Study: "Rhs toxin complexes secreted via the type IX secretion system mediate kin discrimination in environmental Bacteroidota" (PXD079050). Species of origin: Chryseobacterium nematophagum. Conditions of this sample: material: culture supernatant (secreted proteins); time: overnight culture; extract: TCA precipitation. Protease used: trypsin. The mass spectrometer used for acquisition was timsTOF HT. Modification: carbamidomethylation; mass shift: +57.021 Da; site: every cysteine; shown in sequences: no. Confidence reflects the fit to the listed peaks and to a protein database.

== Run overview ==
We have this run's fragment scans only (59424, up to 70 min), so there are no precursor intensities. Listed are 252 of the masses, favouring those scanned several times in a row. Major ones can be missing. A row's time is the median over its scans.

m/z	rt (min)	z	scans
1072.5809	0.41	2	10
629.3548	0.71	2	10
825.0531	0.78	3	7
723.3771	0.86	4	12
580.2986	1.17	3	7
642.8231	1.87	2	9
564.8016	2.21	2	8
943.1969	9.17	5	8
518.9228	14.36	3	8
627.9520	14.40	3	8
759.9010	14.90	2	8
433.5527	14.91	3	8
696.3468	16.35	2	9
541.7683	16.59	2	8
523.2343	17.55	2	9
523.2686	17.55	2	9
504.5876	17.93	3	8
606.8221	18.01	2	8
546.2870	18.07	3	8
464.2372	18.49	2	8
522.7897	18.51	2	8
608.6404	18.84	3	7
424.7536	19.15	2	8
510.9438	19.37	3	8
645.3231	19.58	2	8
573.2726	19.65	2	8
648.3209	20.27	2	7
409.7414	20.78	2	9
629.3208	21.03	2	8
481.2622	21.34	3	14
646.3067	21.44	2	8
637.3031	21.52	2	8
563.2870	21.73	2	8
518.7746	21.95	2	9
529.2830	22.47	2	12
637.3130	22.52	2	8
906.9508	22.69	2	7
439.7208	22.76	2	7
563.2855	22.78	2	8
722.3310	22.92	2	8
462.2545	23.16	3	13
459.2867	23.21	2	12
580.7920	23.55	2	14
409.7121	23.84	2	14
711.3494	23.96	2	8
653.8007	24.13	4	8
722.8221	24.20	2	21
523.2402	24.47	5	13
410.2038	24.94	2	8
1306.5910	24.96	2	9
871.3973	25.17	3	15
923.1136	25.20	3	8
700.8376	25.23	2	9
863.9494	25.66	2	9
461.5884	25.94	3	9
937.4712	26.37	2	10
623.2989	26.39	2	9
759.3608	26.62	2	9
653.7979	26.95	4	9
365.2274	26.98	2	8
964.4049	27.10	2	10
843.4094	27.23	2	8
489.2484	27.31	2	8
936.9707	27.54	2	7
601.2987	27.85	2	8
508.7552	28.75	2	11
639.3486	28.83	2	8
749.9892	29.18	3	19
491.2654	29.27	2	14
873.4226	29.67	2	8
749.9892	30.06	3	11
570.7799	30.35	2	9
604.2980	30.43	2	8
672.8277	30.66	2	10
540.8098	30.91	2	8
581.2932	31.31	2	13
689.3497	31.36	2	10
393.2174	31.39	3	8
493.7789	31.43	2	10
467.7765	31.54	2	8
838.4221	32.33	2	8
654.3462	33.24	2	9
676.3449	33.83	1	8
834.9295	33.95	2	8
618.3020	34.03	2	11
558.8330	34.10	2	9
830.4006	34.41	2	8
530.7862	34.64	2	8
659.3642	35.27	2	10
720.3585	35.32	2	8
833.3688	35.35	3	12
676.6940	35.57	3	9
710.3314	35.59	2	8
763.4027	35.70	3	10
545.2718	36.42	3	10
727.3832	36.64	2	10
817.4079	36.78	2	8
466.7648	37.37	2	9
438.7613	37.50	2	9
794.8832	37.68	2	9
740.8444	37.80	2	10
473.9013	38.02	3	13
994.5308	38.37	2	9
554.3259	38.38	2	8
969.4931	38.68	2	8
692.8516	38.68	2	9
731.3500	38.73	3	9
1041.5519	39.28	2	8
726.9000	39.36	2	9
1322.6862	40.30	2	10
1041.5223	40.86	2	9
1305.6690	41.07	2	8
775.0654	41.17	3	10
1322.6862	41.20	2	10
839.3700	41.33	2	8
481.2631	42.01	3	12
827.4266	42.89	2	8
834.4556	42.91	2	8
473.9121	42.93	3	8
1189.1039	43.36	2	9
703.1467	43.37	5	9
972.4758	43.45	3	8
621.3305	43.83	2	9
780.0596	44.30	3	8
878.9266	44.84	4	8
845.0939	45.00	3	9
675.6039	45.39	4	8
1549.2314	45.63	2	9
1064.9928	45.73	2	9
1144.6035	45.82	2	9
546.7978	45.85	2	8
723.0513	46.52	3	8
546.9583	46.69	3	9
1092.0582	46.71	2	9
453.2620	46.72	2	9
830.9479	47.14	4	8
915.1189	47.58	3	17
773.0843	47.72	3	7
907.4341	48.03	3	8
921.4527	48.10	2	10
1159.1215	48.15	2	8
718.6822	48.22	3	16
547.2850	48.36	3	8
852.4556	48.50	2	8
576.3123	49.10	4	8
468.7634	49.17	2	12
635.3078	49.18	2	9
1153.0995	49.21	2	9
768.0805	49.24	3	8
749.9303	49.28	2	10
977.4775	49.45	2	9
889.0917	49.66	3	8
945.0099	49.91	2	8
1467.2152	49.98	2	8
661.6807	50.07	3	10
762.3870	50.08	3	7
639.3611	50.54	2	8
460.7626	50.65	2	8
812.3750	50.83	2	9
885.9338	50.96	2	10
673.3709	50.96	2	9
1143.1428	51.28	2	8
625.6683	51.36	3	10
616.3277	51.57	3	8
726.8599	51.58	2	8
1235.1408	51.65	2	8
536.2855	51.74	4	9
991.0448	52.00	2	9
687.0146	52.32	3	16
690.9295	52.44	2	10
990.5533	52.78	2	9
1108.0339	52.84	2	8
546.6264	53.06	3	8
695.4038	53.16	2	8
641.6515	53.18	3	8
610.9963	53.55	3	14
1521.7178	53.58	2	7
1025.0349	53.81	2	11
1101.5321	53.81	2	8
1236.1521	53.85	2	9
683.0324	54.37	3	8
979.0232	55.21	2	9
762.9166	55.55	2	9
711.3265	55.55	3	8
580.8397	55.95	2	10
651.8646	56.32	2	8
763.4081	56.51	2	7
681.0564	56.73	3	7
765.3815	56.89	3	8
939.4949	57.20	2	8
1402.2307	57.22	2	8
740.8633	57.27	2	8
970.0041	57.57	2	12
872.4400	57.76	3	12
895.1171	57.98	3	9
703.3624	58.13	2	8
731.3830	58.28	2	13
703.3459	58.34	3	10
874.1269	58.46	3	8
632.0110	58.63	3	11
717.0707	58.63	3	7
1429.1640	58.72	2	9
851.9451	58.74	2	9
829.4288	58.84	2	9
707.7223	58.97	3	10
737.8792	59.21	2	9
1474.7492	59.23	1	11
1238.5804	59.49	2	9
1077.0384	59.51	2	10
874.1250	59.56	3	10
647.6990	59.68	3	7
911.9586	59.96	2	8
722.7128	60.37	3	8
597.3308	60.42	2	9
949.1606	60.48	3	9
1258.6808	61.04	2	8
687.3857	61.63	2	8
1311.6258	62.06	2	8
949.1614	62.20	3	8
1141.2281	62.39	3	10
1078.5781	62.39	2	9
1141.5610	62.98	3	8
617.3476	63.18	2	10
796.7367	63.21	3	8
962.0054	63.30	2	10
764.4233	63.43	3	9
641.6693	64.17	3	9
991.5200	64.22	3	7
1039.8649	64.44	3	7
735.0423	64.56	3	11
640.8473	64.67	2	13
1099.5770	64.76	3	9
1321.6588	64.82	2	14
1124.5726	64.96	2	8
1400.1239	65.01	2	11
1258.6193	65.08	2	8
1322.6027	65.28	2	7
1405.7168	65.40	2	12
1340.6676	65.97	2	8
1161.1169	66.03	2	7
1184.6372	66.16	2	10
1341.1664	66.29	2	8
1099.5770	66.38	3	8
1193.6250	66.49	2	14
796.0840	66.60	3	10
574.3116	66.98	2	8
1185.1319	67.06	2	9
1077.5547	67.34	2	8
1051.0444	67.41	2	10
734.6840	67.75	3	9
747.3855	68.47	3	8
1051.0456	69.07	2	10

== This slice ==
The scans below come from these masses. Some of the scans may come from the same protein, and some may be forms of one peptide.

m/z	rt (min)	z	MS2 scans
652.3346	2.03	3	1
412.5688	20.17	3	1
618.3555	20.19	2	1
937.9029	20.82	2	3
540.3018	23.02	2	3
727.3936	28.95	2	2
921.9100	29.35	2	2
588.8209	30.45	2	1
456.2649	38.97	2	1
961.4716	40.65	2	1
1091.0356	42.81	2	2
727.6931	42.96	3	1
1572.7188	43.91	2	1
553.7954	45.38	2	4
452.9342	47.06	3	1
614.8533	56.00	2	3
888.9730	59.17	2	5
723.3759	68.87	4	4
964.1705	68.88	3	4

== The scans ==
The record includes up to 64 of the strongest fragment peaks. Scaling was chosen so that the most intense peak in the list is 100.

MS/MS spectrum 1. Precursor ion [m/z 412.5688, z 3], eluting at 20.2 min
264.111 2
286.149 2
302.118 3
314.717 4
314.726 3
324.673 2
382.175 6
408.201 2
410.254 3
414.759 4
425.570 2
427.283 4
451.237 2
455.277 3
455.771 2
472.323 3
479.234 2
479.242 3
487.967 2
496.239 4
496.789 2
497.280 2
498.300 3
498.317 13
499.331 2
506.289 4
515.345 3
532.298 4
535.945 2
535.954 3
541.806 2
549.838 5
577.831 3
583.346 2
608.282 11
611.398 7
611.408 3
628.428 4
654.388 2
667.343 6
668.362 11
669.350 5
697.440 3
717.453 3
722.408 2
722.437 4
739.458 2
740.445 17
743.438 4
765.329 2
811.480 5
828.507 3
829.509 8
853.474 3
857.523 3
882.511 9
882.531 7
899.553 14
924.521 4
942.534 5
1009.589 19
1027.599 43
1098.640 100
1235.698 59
Call: HAQAAELAIRR
How sure: firm
Fragment annotation: {"y5++": 314.717, "b4": 408.201, "y7++": 414.759, "y3-NH3": 427.283, "b5": 479.234, "y4-NH3": 498.317, "y4": 515.345, "b6": 608.282, "y5-NH3": 611.398, "y5": 628.428, "y6-H2O": 739.458, "y6-NH3": 740.445, "y7-NH3": 811.480, "y7": 828.507, "y8-NH3": 882.511, "y8": 899.553, "y9-H2O": 1009.589, "y9": 1027.599, "y10": 1098.640, "parent": 1235.698}

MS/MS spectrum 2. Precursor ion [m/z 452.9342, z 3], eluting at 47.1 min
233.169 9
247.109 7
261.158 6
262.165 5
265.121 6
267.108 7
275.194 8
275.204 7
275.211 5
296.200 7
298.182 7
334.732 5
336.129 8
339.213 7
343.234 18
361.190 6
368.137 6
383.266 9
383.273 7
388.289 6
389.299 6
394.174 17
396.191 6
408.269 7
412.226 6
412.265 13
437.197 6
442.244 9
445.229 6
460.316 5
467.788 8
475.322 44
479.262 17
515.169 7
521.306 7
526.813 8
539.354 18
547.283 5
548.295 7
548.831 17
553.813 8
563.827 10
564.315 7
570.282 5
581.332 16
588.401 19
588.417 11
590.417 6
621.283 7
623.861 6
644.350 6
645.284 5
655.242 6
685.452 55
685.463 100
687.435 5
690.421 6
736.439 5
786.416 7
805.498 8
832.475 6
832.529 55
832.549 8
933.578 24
Call: FLYTFPLSLKK
How sure: firm
Fragment annotation: {"a2": 233.169, "b2": 261.158, "y2": 275.211, "y6++": 343.234, "y3": 388.289, "y4": 475.322, "int(PLSLK)": 539.354, "y9++": 548.831, "y5": 588.401, "y6": 685.463, "y7": 832.529, "y8": 933.578}

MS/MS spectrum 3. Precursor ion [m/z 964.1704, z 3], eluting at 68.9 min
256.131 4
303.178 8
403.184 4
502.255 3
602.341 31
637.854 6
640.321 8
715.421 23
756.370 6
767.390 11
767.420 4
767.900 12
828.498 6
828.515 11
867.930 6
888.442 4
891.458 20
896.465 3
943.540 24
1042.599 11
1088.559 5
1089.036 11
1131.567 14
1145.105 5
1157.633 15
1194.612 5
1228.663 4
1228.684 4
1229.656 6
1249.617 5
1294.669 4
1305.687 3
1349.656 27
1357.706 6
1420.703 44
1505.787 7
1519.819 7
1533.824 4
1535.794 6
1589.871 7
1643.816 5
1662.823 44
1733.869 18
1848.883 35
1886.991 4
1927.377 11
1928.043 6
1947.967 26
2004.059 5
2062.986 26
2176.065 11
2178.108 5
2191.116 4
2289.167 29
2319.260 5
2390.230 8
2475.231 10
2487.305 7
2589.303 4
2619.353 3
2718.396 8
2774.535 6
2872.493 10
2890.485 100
Call: TATEVANAHHVFAALEADVDILWIGAR
How sure: firm
Fragment annotation: {"b3-H2O": 256.131, "y3": 303.178, "b4": 403.184, "b5": 502.255, "y5": 602.341, "y6": 715.421, "b15++": 767.390, "y7": 828.515, "y8": 943.540, "y9": 1042.599, "b11": 1131.567, "y10": 1157.633, "y11": 1228.663, "y11 isotope": 1229.656, "b24++": 1294.669, "b13": 1349.656, "y12": 1357.706, "b14": 1420.703, "b16": 1662.823, "b17": 1733.869, "b18": 1848.883, "b19": 1947.967, "b20": 2062.986, "b21": 2176.065, "b22": 2289.167, "b23": 2475.231, "y25": 2718.396, "parent": 2890.485}

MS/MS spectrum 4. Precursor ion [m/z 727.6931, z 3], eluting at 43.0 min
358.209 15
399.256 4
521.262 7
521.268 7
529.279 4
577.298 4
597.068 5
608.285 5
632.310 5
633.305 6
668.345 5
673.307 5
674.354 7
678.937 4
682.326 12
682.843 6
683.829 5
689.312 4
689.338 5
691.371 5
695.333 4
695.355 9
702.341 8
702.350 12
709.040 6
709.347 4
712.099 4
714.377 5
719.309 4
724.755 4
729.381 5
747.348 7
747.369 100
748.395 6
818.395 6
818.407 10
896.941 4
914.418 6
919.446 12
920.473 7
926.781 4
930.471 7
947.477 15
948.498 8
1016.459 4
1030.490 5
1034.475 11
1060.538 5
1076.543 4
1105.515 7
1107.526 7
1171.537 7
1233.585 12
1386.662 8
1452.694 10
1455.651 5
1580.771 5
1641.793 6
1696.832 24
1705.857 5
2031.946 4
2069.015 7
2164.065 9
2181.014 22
Call: MKLDDVFVQADTAPEYPGGK
How sure: good
Fragment annotation: {"y4": 358.209, "y5": 521.268, "y12-H2O++": 608.285, "y6-H2O": 632.310, "a6": 674.354, "b12++": 682.326, "b6": 702.350, "b13-NH3++": 709.347, "y7": 747.369, "y8": 818.407, "y9": 919.446, "b8-H2O": 930.471, "b8": 948.498, "y10-H2O": 1016.459, "y10": 1034.475, "b9": 1076.543, "y11": 1105.515, "y12": 1233.585}

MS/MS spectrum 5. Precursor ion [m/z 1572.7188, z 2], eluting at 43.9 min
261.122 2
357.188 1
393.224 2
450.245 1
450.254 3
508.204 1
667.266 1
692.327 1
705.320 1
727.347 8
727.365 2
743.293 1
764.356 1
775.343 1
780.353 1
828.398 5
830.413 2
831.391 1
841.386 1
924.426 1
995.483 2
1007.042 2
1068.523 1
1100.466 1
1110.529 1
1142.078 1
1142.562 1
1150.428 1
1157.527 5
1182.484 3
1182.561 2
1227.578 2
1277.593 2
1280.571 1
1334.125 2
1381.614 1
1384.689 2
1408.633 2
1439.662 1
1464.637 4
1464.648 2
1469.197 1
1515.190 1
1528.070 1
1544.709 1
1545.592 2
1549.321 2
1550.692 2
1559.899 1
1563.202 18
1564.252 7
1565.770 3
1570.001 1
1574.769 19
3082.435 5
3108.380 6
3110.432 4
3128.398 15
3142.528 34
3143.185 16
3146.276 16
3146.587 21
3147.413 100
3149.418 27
Call: AEYNTLM[Oxidation]NNNSLGQIGSYGSNATNYGFAR at M+1
How sure: fair
Lower-ranked matches: AEYNTLM[Oxidation]NNN[Deamidated]SLGQIGSYGSNATNYGFAR (speculative); AEYNTLM[Oxidation]N[Deamidated]NNSLGQIGSYGSNATNYGFAR (speculative)
Fragment annotation for the leading candidate: {"y3": 393.224, "y4": 450.245, "b6": 692.327, "y6": 727.347, "y15-H2O++": 780.353, "y7": 828.398, "y11": 1157.527, "b12": 1381.614, "y14": 1464.648, "parent-H2O++": 1563.202}

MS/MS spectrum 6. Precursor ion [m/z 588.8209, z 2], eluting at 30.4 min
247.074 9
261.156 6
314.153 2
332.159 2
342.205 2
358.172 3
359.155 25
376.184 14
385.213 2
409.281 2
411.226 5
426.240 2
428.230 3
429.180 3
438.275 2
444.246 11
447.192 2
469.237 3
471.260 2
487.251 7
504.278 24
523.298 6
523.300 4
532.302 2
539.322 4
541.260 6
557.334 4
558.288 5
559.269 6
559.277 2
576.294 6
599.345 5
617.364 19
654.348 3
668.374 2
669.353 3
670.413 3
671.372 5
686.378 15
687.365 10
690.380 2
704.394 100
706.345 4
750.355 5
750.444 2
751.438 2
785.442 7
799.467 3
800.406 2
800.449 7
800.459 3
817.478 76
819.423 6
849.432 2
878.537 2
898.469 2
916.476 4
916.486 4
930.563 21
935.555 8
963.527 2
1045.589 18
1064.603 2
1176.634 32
Call: MDIISIKDNK
How sure: firm
Fragment annotation: {"b2": 247.074, "y2": 261.156, "int(DII)": 342.205, "y3-H2O": 358.172, "y3-NH3": 359.155, "y3": 376.184, "int(SIKD)": 444.246, "int(IKDN)": 471.260, "y4-NH3": 487.251, "y4": 504.278, "y9++": 523.298, "y5": 617.364, "y6-H2O": 686.378, "y6-NH3": 687.365, "y6": 704.394, "y7-H2O": 799.467, "y7-NH3": 800.449, "y7": 817.478, "b8-H2O": 898.469, "b8": 916.476, "y8": 930.563, "y9": 1045.589, "parent": 1176.634}
Apparently also in the isolation window: LEGKDYLIVK (2+, m/z 589.35): b6 706.345, y6 750.444, b7 819.423, y7 878.537, y8 935.555, y9 1064.603

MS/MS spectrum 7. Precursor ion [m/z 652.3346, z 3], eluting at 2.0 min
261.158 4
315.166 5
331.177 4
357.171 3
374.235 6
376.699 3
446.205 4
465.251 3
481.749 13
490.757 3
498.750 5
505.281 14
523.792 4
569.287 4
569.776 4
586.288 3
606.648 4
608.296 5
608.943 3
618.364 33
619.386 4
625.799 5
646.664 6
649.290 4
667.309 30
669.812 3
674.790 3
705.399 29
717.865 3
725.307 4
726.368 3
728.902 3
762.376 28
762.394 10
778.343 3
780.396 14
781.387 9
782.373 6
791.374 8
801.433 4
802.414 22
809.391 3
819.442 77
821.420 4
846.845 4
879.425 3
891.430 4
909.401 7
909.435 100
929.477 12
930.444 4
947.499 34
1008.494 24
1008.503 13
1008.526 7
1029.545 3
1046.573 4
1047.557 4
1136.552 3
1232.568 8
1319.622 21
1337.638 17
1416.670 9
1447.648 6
Call: AIHEESIEVQNSIMINK
How sure: firm
Fragment annotation: {"y2": 261.158, "int(NSI)": 315.166, "y3": 374.235, "int(NSIM)": 446.205, "y8-H2O++": 465.251, "y4": 505.281, "y9++": 523.792, "y5": 618.364, "b11++": 625.799, "parent-NH3+++": 646.664, "b6-H2O": 649.290, "b6": 667.309, "y6": 705.399, "b7-H2O": 762.376, "b7": 780.396, "b14-H2O++": 782.373, "b14++": 791.374, "y7-H2O": 801.433, "y7-NH3": 802.414, "y7": 819.442, "b8-H2O": 891.430, "b8": 909.435, "y8-H2O": 929.477, "y8": 947.499, "b9": 1008.503, "y9-NH3": 1029.545, "y9": 1046.573, "b10": 1136.552, "b12-H2O": 1319.622, "b12": 1337.638}

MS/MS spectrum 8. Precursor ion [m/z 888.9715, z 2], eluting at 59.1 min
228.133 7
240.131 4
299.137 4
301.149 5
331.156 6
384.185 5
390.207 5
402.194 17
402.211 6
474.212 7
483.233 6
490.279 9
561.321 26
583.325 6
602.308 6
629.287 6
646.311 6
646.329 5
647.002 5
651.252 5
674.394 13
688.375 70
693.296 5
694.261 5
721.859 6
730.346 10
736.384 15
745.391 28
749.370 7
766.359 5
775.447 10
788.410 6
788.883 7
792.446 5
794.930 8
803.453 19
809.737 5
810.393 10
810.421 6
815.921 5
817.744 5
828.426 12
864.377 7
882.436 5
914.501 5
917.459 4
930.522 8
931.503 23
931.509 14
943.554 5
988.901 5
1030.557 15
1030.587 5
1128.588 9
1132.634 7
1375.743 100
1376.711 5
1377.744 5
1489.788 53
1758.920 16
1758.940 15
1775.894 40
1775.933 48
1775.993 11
Call: STVNPFTVQEIAMALR
How sure: firm
Fragment annotation: {"int(VQ)": 228.133, "b4-H2O": 384.185, "b4": 402.194, "y4": 490.279, "y5": 561.321, "b6-NH3": 629.287, "b6": 646.311, "y6": 674.394, "y12++": 688.375, "b7-NH3": 730.346, "y13-H2O++": 736.384, "y13++": 745.391, "y14++": 794.930, "y7": 803.453, "b8-H2O": 828.426, "y8": 931.503, "y9": 1030.557, "y12": 1375.743, "y13": 1489.788}

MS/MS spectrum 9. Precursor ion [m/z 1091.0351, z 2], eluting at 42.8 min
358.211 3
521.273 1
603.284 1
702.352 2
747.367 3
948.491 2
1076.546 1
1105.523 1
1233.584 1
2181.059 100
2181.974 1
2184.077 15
Same neutral mass as scan 4, at another charge and at about the same time. Shared peaks include scan 4's b6, b8, b9, y4, y5, y7, y11 and y12.
Call: MKLDDVFVQADTAPEYPGGK
How sure: good
Fragment annotation: {"y4": 358.211, "y5": 521.273, "b5": 603.284, "b6": 702.352, "y7": 747.367, "b8": 948.491, "b9": 1076.546, "y11": 1105.523, "y12": 1233.584, "parent": 2181.059}

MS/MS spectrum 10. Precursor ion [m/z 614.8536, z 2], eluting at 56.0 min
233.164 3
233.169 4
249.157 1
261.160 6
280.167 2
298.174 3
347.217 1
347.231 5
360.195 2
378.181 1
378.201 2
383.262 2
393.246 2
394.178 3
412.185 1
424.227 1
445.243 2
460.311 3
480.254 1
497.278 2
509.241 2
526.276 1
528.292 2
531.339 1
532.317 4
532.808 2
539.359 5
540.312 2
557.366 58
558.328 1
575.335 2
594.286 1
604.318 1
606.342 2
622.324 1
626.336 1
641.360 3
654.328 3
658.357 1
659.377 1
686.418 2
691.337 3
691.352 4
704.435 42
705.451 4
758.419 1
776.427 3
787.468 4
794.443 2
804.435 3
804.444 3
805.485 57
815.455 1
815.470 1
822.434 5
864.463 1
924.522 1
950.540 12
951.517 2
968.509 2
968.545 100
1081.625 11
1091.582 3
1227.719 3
Against scan 2, this peptide measures about 128.09 Da lighter. Recurring here: scan 2's b2. Moved by the same mass: that scan's y4 to 347.231 (y3 here), y5 to 460.311 (y4 here), y6 to 557.366 (y5 here), y7 to 704.435 (y6 here), y8 to 805.485 (y7 here).
Call: FLYTFPLSLK
How sure: firm
Fragment annotation: {"a2": 233.164, "b2": 261.160, "y3": 347.231, "int(LYT-H2O)": 360.195, "int(LYT)": 378.201, "int(YTF-H2O)": 394.178, "int(YTF)": 412.185, "b3": 424.227, "int(FPLS)": 445.243, "y4": 460.311, "int(YTFP)": 509.241, "y9-H2O++": 532.317, "y9-NH3++": 532.808, "y5-H2O": 539.359, "y5": 557.366, "parent-NH3++": 606.342, "b5-H2O": 654.328, "y6-H2O": 686.418, "y6": 704.435, "y7-H2O": 787.468, "y7": 805.485, "b7-H2O": 864.463, "y8-H2O": 950.540, "y8-NH3": 951.517, "y8": 968.545, "y9": 1081.625}

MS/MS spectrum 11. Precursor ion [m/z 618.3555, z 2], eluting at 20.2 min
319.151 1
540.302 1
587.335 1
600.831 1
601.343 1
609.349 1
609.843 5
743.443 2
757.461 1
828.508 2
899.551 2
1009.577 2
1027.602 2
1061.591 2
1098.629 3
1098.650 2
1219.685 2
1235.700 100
The same neutral mass as scan 1, in a different charge state and at about the same time. The peaks in common include that scan's y7, y8, y9 and y10.
Call: HAQAAELAIRR
How sure: firm
Fragment annotation: {"b3-H2O": 319.151, "parent-H2O++": 609.349, "parent-NH3++": 609.843, "y6": 757.461, "y7": 828.508, "y8": 899.551, "y9-H2O": 1009.577, "y9": 1027.602, "b10": 1061.591, "y10": 1098.629, "parent": 1235.700}

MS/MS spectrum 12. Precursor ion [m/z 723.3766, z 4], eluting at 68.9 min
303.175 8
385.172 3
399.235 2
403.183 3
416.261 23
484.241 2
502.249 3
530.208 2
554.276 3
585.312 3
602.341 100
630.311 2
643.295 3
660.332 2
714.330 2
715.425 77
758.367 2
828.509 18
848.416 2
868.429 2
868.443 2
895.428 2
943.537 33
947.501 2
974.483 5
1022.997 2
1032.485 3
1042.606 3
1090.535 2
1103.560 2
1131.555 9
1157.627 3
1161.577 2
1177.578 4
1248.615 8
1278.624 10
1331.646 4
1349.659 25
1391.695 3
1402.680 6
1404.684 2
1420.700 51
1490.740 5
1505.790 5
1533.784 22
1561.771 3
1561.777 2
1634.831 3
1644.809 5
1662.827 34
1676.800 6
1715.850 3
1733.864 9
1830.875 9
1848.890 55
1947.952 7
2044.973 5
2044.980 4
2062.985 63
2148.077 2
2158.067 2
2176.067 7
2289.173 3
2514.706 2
Same neutral mass as scan 3, at another charge and at about the same time. Shared peaks include that scan's b22, y3, y5, y6, y7, y8, y9 and y10.
Call: TATEVANAHHVFAALEADVDILWIGAR
How sure: firm
Fragment annotation: {"y3": 303.175, "b4-H2O": 385.172, "y4-NH3": 399.235, "b4": 403.183, "y4": 416.261, "b5-H2O": 484.241, "b5": 502.249, "y5-NH3": 585.312, "y5": 602.341, "y6": 715.425, "b8": 758.367, "y7": 828.509, "b9": 895.428, "y8": 943.537, "b19++": 974.483, "b20-H2O++": 1022.997, "b10": 1032.485, "y9": 1042.606, "a11": 1103.560, "b11": 1131.555, "y10": 1157.627, "b12": 1278.624, "b13-H2O": 1331.646, "b13": 1349.659, "b14-H2O": 1402.680, "b14": 1420.700, "a15": 1505.790, "b15": 1533.784, "a16": 1634.831, "b16-H2O": 1644.809, "b16": 1662.827, "b17-H2O": 1715.850, "b17": 1733.864, "b18-H2O": 1830.875, "b18": 1848.890, "b19": 1947.952, "b20-H2O": 2044.973, "b20": 2062.985, "a21": 2148.077, "b21-H2O": 2158.067, "b21": 2176.067, "b22": 2289.173}

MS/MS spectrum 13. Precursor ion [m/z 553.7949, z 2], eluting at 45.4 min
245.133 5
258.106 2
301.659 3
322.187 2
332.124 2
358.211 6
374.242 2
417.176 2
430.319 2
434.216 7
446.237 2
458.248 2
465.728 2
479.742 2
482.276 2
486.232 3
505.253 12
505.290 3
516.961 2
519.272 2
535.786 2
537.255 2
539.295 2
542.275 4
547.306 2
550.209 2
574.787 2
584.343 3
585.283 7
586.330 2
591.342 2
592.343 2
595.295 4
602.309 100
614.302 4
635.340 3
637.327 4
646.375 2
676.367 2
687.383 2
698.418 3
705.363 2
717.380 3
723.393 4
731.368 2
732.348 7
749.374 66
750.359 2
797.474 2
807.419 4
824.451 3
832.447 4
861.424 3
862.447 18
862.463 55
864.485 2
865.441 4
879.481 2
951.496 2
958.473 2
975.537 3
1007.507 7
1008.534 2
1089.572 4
Call: MIIFPAAGMR
How sure: firm
Fragment annotation: {"b2": 245.133, "y6++": 301.659, "b3": 358.211, "int(IIF)": 374.242, "y4": 434.216, "y5": 505.253, "b4": 505.290, "y6-NH3": 585.283, "y6": 602.309, "y7-NH3": 732.348, "y7": 749.374, "y8": 862.463, "y9": 975.537}

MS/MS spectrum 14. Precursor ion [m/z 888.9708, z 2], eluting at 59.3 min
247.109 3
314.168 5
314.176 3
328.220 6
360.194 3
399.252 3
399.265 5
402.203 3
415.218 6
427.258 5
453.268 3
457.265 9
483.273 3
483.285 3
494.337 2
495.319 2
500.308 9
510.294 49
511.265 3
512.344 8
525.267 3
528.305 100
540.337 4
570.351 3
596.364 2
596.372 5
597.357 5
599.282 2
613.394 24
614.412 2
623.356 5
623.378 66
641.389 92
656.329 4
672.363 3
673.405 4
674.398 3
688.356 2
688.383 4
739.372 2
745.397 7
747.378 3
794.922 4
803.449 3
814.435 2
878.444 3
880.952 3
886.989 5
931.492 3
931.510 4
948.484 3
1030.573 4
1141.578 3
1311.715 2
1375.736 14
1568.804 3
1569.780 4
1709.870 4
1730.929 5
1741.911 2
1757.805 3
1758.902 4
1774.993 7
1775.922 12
Same precursor as scan 8 and at about the same time. Recurring here: scan 8's y6, y7, y8, y9, y12, y12++, y13++ and y14++.
Call: STVNPFTVQEIAMALR
How sure: good
Fragment annotation: {"b4": 402.203, "y6": 674.398, "y12++": 688.383, "y13++": 745.397, "b7": 747.378, "y14++": 794.922, "y7": 803.449, "y8": 931.510, "y9": 1030.573, "y12": 1375.736}

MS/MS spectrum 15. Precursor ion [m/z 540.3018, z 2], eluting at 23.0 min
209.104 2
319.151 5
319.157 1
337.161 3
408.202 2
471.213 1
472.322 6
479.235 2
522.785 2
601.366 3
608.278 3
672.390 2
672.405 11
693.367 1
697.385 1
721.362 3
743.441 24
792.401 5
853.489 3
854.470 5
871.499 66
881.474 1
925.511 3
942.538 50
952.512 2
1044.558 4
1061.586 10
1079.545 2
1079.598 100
Against scan 1, the neutral mass is about 156.10 Da lighter. The peaks in common include scan 1's b4, b5 and b6. Shifted by that mass: scan 1's y5 to 472.322 (y4 here), y7 to 672.405 (y6 here), y8 to 743.441 (y7 here), y9 to 871.499 (y8 here), y10 to 942.538 (y9 here).
Call: HAQAAELAIR
How sure: firm
Fragment annotation: {"b2": 209.104, "b3-H2O": 319.151, "b3": 337.161, "b4": 408.202, "y4": 472.322, "b5": 479.235, "y5": 601.366, "b6": 608.278, "y6": 672.405, "a7": 693.367, "b7": 721.362, "y7": 743.441, "b8": 792.401, "y8-H2O": 853.489, "y8-NH3": 854.470, "y8": 871.499, "y9-NH3": 925.511, "y9": 942.538, "parent": 1079.598}

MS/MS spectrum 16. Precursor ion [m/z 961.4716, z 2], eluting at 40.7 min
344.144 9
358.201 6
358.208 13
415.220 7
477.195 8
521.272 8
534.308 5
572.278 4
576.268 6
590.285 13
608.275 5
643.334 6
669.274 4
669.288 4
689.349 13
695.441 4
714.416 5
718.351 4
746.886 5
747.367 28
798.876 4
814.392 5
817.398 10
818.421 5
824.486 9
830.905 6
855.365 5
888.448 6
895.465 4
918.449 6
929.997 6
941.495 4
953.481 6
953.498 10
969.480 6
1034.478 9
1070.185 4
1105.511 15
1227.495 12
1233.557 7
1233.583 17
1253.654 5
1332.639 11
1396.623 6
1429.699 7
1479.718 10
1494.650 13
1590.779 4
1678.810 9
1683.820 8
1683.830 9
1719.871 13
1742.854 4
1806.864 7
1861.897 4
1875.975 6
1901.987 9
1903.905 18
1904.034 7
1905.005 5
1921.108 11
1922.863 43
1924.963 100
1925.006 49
Compared with scan 9, this peptide measures about 259.13 Da lighter. Shared peaks include that scan's y4, y5, y7, y11 and y12. Moved by the same mass: scan 9's b8 to 689.349 (b6 here).
Call: LDDVFVQADTAPEYPGGK
How sure: firm
Fragment annotation: {"b3": 344.144, "y4": 358.208, "int(DDVF)": 477.195, "y5": 521.272, "b5-H2O": 572.278, "b5": 590.285, "y12-H2O++": 608.275, "b6": 689.349, "y7": 747.367, "b7": 817.398, "b8": 888.448, "y10": 1034.478, "y11": 1105.511, "y12": 1233.583, "y13": 1332.639, "y14": 1479.718}

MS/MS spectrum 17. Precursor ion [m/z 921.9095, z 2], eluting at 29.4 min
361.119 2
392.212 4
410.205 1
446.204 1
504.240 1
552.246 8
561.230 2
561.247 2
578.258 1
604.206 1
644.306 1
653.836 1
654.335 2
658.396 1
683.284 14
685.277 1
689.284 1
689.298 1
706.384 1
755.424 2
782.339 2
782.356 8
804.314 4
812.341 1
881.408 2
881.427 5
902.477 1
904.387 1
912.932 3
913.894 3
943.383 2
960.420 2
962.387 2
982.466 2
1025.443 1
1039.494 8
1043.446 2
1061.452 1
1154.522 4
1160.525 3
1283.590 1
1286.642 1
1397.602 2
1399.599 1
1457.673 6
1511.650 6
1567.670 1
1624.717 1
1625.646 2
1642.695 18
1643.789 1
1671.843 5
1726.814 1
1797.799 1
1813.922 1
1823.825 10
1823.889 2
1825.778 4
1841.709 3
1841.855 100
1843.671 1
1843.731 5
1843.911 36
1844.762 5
Call: TVMNDQDGTVVMCGSTK
How sure: firm
Fragment annotation: {"int(MND)": 361.119, "y4": 392.212, "b4": 446.204, "y5": 552.246, "b5": 561.230, "y6": 683.284, "b6": 689.298, "y7": 782.356, "b7": 804.314, "y8": 881.427, "b9": 962.387, "y9": 982.466, "y10": 1039.494, "b10-H2O": 1043.446, "b10": 1061.452, "y11": 1154.522, "b11": 1160.525, "y13": 1397.602, "y14": 1511.650, "y15-NH3": 1625.646, "y15": 1642.695}

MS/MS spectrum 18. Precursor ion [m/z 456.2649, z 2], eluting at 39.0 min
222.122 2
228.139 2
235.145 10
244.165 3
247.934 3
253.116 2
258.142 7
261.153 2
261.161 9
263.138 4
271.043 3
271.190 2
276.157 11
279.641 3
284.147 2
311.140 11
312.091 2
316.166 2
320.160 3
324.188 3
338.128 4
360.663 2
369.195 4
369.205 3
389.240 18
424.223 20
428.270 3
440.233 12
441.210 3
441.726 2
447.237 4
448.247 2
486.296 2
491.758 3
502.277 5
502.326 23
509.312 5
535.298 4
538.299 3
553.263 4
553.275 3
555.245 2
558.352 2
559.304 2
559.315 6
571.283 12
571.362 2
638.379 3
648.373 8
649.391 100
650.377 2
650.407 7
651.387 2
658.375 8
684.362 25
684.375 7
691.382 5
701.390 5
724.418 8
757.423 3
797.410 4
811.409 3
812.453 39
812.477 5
Call: VYFIIEK
How sure: firm
Fragment annotation: {"a2": 235.145, "y2-H2O": 258.142, "int(FI)": 261.161, "b2": 263.138, "y2": 276.157, "int(YF)": 311.140, "y3": 389.240, "int(YFI)": 424.223, "y4": 502.326, "y5": 649.391, "y6": 812.453}

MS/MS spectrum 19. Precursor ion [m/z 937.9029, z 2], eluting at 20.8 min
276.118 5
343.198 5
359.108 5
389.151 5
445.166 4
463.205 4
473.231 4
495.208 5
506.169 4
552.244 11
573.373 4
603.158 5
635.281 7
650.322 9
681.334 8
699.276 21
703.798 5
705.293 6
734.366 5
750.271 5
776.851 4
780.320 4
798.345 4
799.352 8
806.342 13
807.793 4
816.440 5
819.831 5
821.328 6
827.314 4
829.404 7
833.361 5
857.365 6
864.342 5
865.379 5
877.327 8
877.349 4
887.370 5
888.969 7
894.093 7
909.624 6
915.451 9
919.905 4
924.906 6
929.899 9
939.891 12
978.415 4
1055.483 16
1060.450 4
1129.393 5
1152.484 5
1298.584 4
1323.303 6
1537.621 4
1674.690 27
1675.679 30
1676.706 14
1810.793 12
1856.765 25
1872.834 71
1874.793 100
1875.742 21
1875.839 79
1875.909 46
Call: TVM[Oxidation]NDQDGTVVM[Oxidation]CGSTK
How sure: good
Fragment annotation: {"y5": 552.244, "y6-CH4SO": 635.281, "y6": 699.276, "b6": 705.293, "y7": 798.345, "b8": 877.327, "y16++": 887.370, "y10": 1055.483, "y11-H2O": 1152.484, "y12": 1298.584, "y15": 1674.690, "y15 isotope": 1675.679, "parent": 1874.793}

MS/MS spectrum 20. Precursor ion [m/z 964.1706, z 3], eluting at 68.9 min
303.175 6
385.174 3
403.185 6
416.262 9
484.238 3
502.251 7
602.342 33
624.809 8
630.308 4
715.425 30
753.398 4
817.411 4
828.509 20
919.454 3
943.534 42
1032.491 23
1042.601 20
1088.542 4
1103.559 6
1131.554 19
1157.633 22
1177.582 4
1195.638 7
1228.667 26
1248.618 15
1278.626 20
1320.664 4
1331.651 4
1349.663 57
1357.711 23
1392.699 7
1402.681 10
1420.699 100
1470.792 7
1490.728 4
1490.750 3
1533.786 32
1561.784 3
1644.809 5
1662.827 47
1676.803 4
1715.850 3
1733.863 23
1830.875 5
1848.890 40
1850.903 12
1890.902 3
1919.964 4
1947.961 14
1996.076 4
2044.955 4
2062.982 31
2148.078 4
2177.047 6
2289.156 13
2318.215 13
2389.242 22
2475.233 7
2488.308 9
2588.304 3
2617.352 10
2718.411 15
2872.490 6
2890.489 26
Same precursor as scan 3 and at about the same time. Shared peaks include that scan's y6, y7, y8, y9, y10, y11, y12 and y25.
Call: TATEVANAHHVFAALEADVDILWIGAR
How sure: firm
Fragment annotation: {"y3": 303.175, "b4-H2O": 385.174, "b4": 403.185, "y4": 416.262, "b5-H2O": 484.238, "b5": 502.251, "y5": 602.342, "y6": 715.425, "y7": 828.509, "y8": 943.534, "b10": 1032.491, "y9": 1042.601, "b21++": 1088.542, "a11": 1103.559, "b11": 1131.554, "y10": 1157.633, "y11": 1228.667, "b12": 1278.626, "b13-H2O": 1331.651, "b13": 1349.663, "y12": 1357.711, "a14": 1392.699, "b14-H2O": 1402.681, "b14": 1420.699, "y13": 1470.792, "b15": 1533.786, "b16-H2O": 1644.809, "b16": 1662.827, "b17-H2O": 1715.850, "b17": 1733.863, "b18-H2O": 1830.875, "b18": 1848.890, "a19": 1919.964, "b19": 1947.961, "y18": 1996.076, "b20": 2062.982, "b22": 2289.156, "y21": 2318.215, "y22": 2389.242, "b23": 2475.233, "y23": 2488.308, "b24": 2588.304, "y24": 2617.352, "y25": 2718.411, "parent": 2890.489}

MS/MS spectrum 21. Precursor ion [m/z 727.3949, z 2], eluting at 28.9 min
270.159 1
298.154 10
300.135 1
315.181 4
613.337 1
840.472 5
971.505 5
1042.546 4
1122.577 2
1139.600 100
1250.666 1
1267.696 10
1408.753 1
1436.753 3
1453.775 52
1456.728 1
Call: WKPAMINNQPVR
How sure: firm
Fragment annotation: {"b2-NH3": 298.154, "b2": 315.181, "y5": 613.337, "y7": 840.472, "y8": 971.505, "y9": 1042.546, "y10-NH3": 1122.577, "y10": 1139.600, "y11-NH3": 1250.666, "y11": 1267.696, "parent": 1453.775}

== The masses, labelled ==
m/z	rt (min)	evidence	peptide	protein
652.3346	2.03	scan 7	AIHEESIEVQNSIMINK	chorismate mutase (A0A3M7TJS4)
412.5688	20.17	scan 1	HAQAAELAIRR	TonB C-terminal domain-containing protein (A0A3M7LFH1)
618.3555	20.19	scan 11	HAQAAELAIRR	TonB C-terminal domain-containing protein (A0A3M7LFH1)
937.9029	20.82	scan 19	TVM[Oxidation]NDQDGTVVM[Oxidation]CGSTK	Uncharacterized protein (A0A3M7LEC0)
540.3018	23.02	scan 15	HAQAAELAIR	TonB C-terminal domain-containing protein (A0A3M7LFH1)
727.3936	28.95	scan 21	WKPAMINNQPVR	TonB C-terminal domain-containing protein (A0A3M7LFH1)
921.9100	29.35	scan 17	TVMNDQDGTVVMCGSTK	Uncharacterized protein (A0A3M7LEC0)
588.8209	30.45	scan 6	MDIISIKDNK	TonB C-terminal domain-containing protein (A0A3M7LFH1)
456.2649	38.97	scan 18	VYFIIEK	TonB C-terminal domain-containing protein (A0A3M7LFH1)
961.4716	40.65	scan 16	LDDVFVQADTAPEYPGGK	TonB C-terminal domain-containing protein (A0A3M7LFH1)
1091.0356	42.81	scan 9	MKLDDVFVQADTAPEYPGGK	TonB C-terminal domain-containing protein (A0A3M7LFH1)
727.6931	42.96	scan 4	MKLDDVFVQADTAPEYPGGK	TonB C-terminal domain-containing protein (A0A3M7LFH1)
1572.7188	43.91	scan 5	AEYNTLM[Oxidation]NNNSLGQIGSYGSNATNYGFAR at M+1 (uncertain)	Uncharacterized protein (A0A3M7LEC0)
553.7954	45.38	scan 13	MIIFPAAGMR	Uncharacterized protein (A0A3M7LEC0)
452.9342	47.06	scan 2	FLYTFPLSLKK	TonB C-terminal domain-containing protein (A0A3M7LFH1)
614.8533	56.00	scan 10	FLYTFPLSLK	TonB C-terminal domain-containing protein (A0A3M7LFH1)
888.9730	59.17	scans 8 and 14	STVNPFTVQEIAMALR	chorismate mutase (A0A3M7TJS4)
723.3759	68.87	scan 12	TATEVANAHHVFAALEADVDILWIGAR	chorismate mutase (A0A3M7TJS4)
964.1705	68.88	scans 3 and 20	TATEVANAHHVFAALEADVDILWIGAR	chorismate mutase (A0A3M7TJS4)

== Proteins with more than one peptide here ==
- Scans 1, 2, 4, 6, 9, 10, 11, 15, 16, 18 and 21: 9 peptides of TonB C-terminal domain-containing protein (D1632_02500, A0A3M7LFH1). These scans cover residues 33-52, 63-72, 77-83, 99-109 and 114-136 of its 137 residues.
- Scans 3, 7, 8, 12, 14 and 20: 3 peptides of chorismate mutase (D1631_09965, A0A3M7TJS4). These scans cover residues 85-127 and 343-359 of its 359 residues.
- Scans 5, 13, 17 and 19: 3 peptides of Uncharacterized protein (D1632_03640, A0A3M7LEC0). These scans cover residues 423-439, 524-552 and 560-569 of its 624 residues.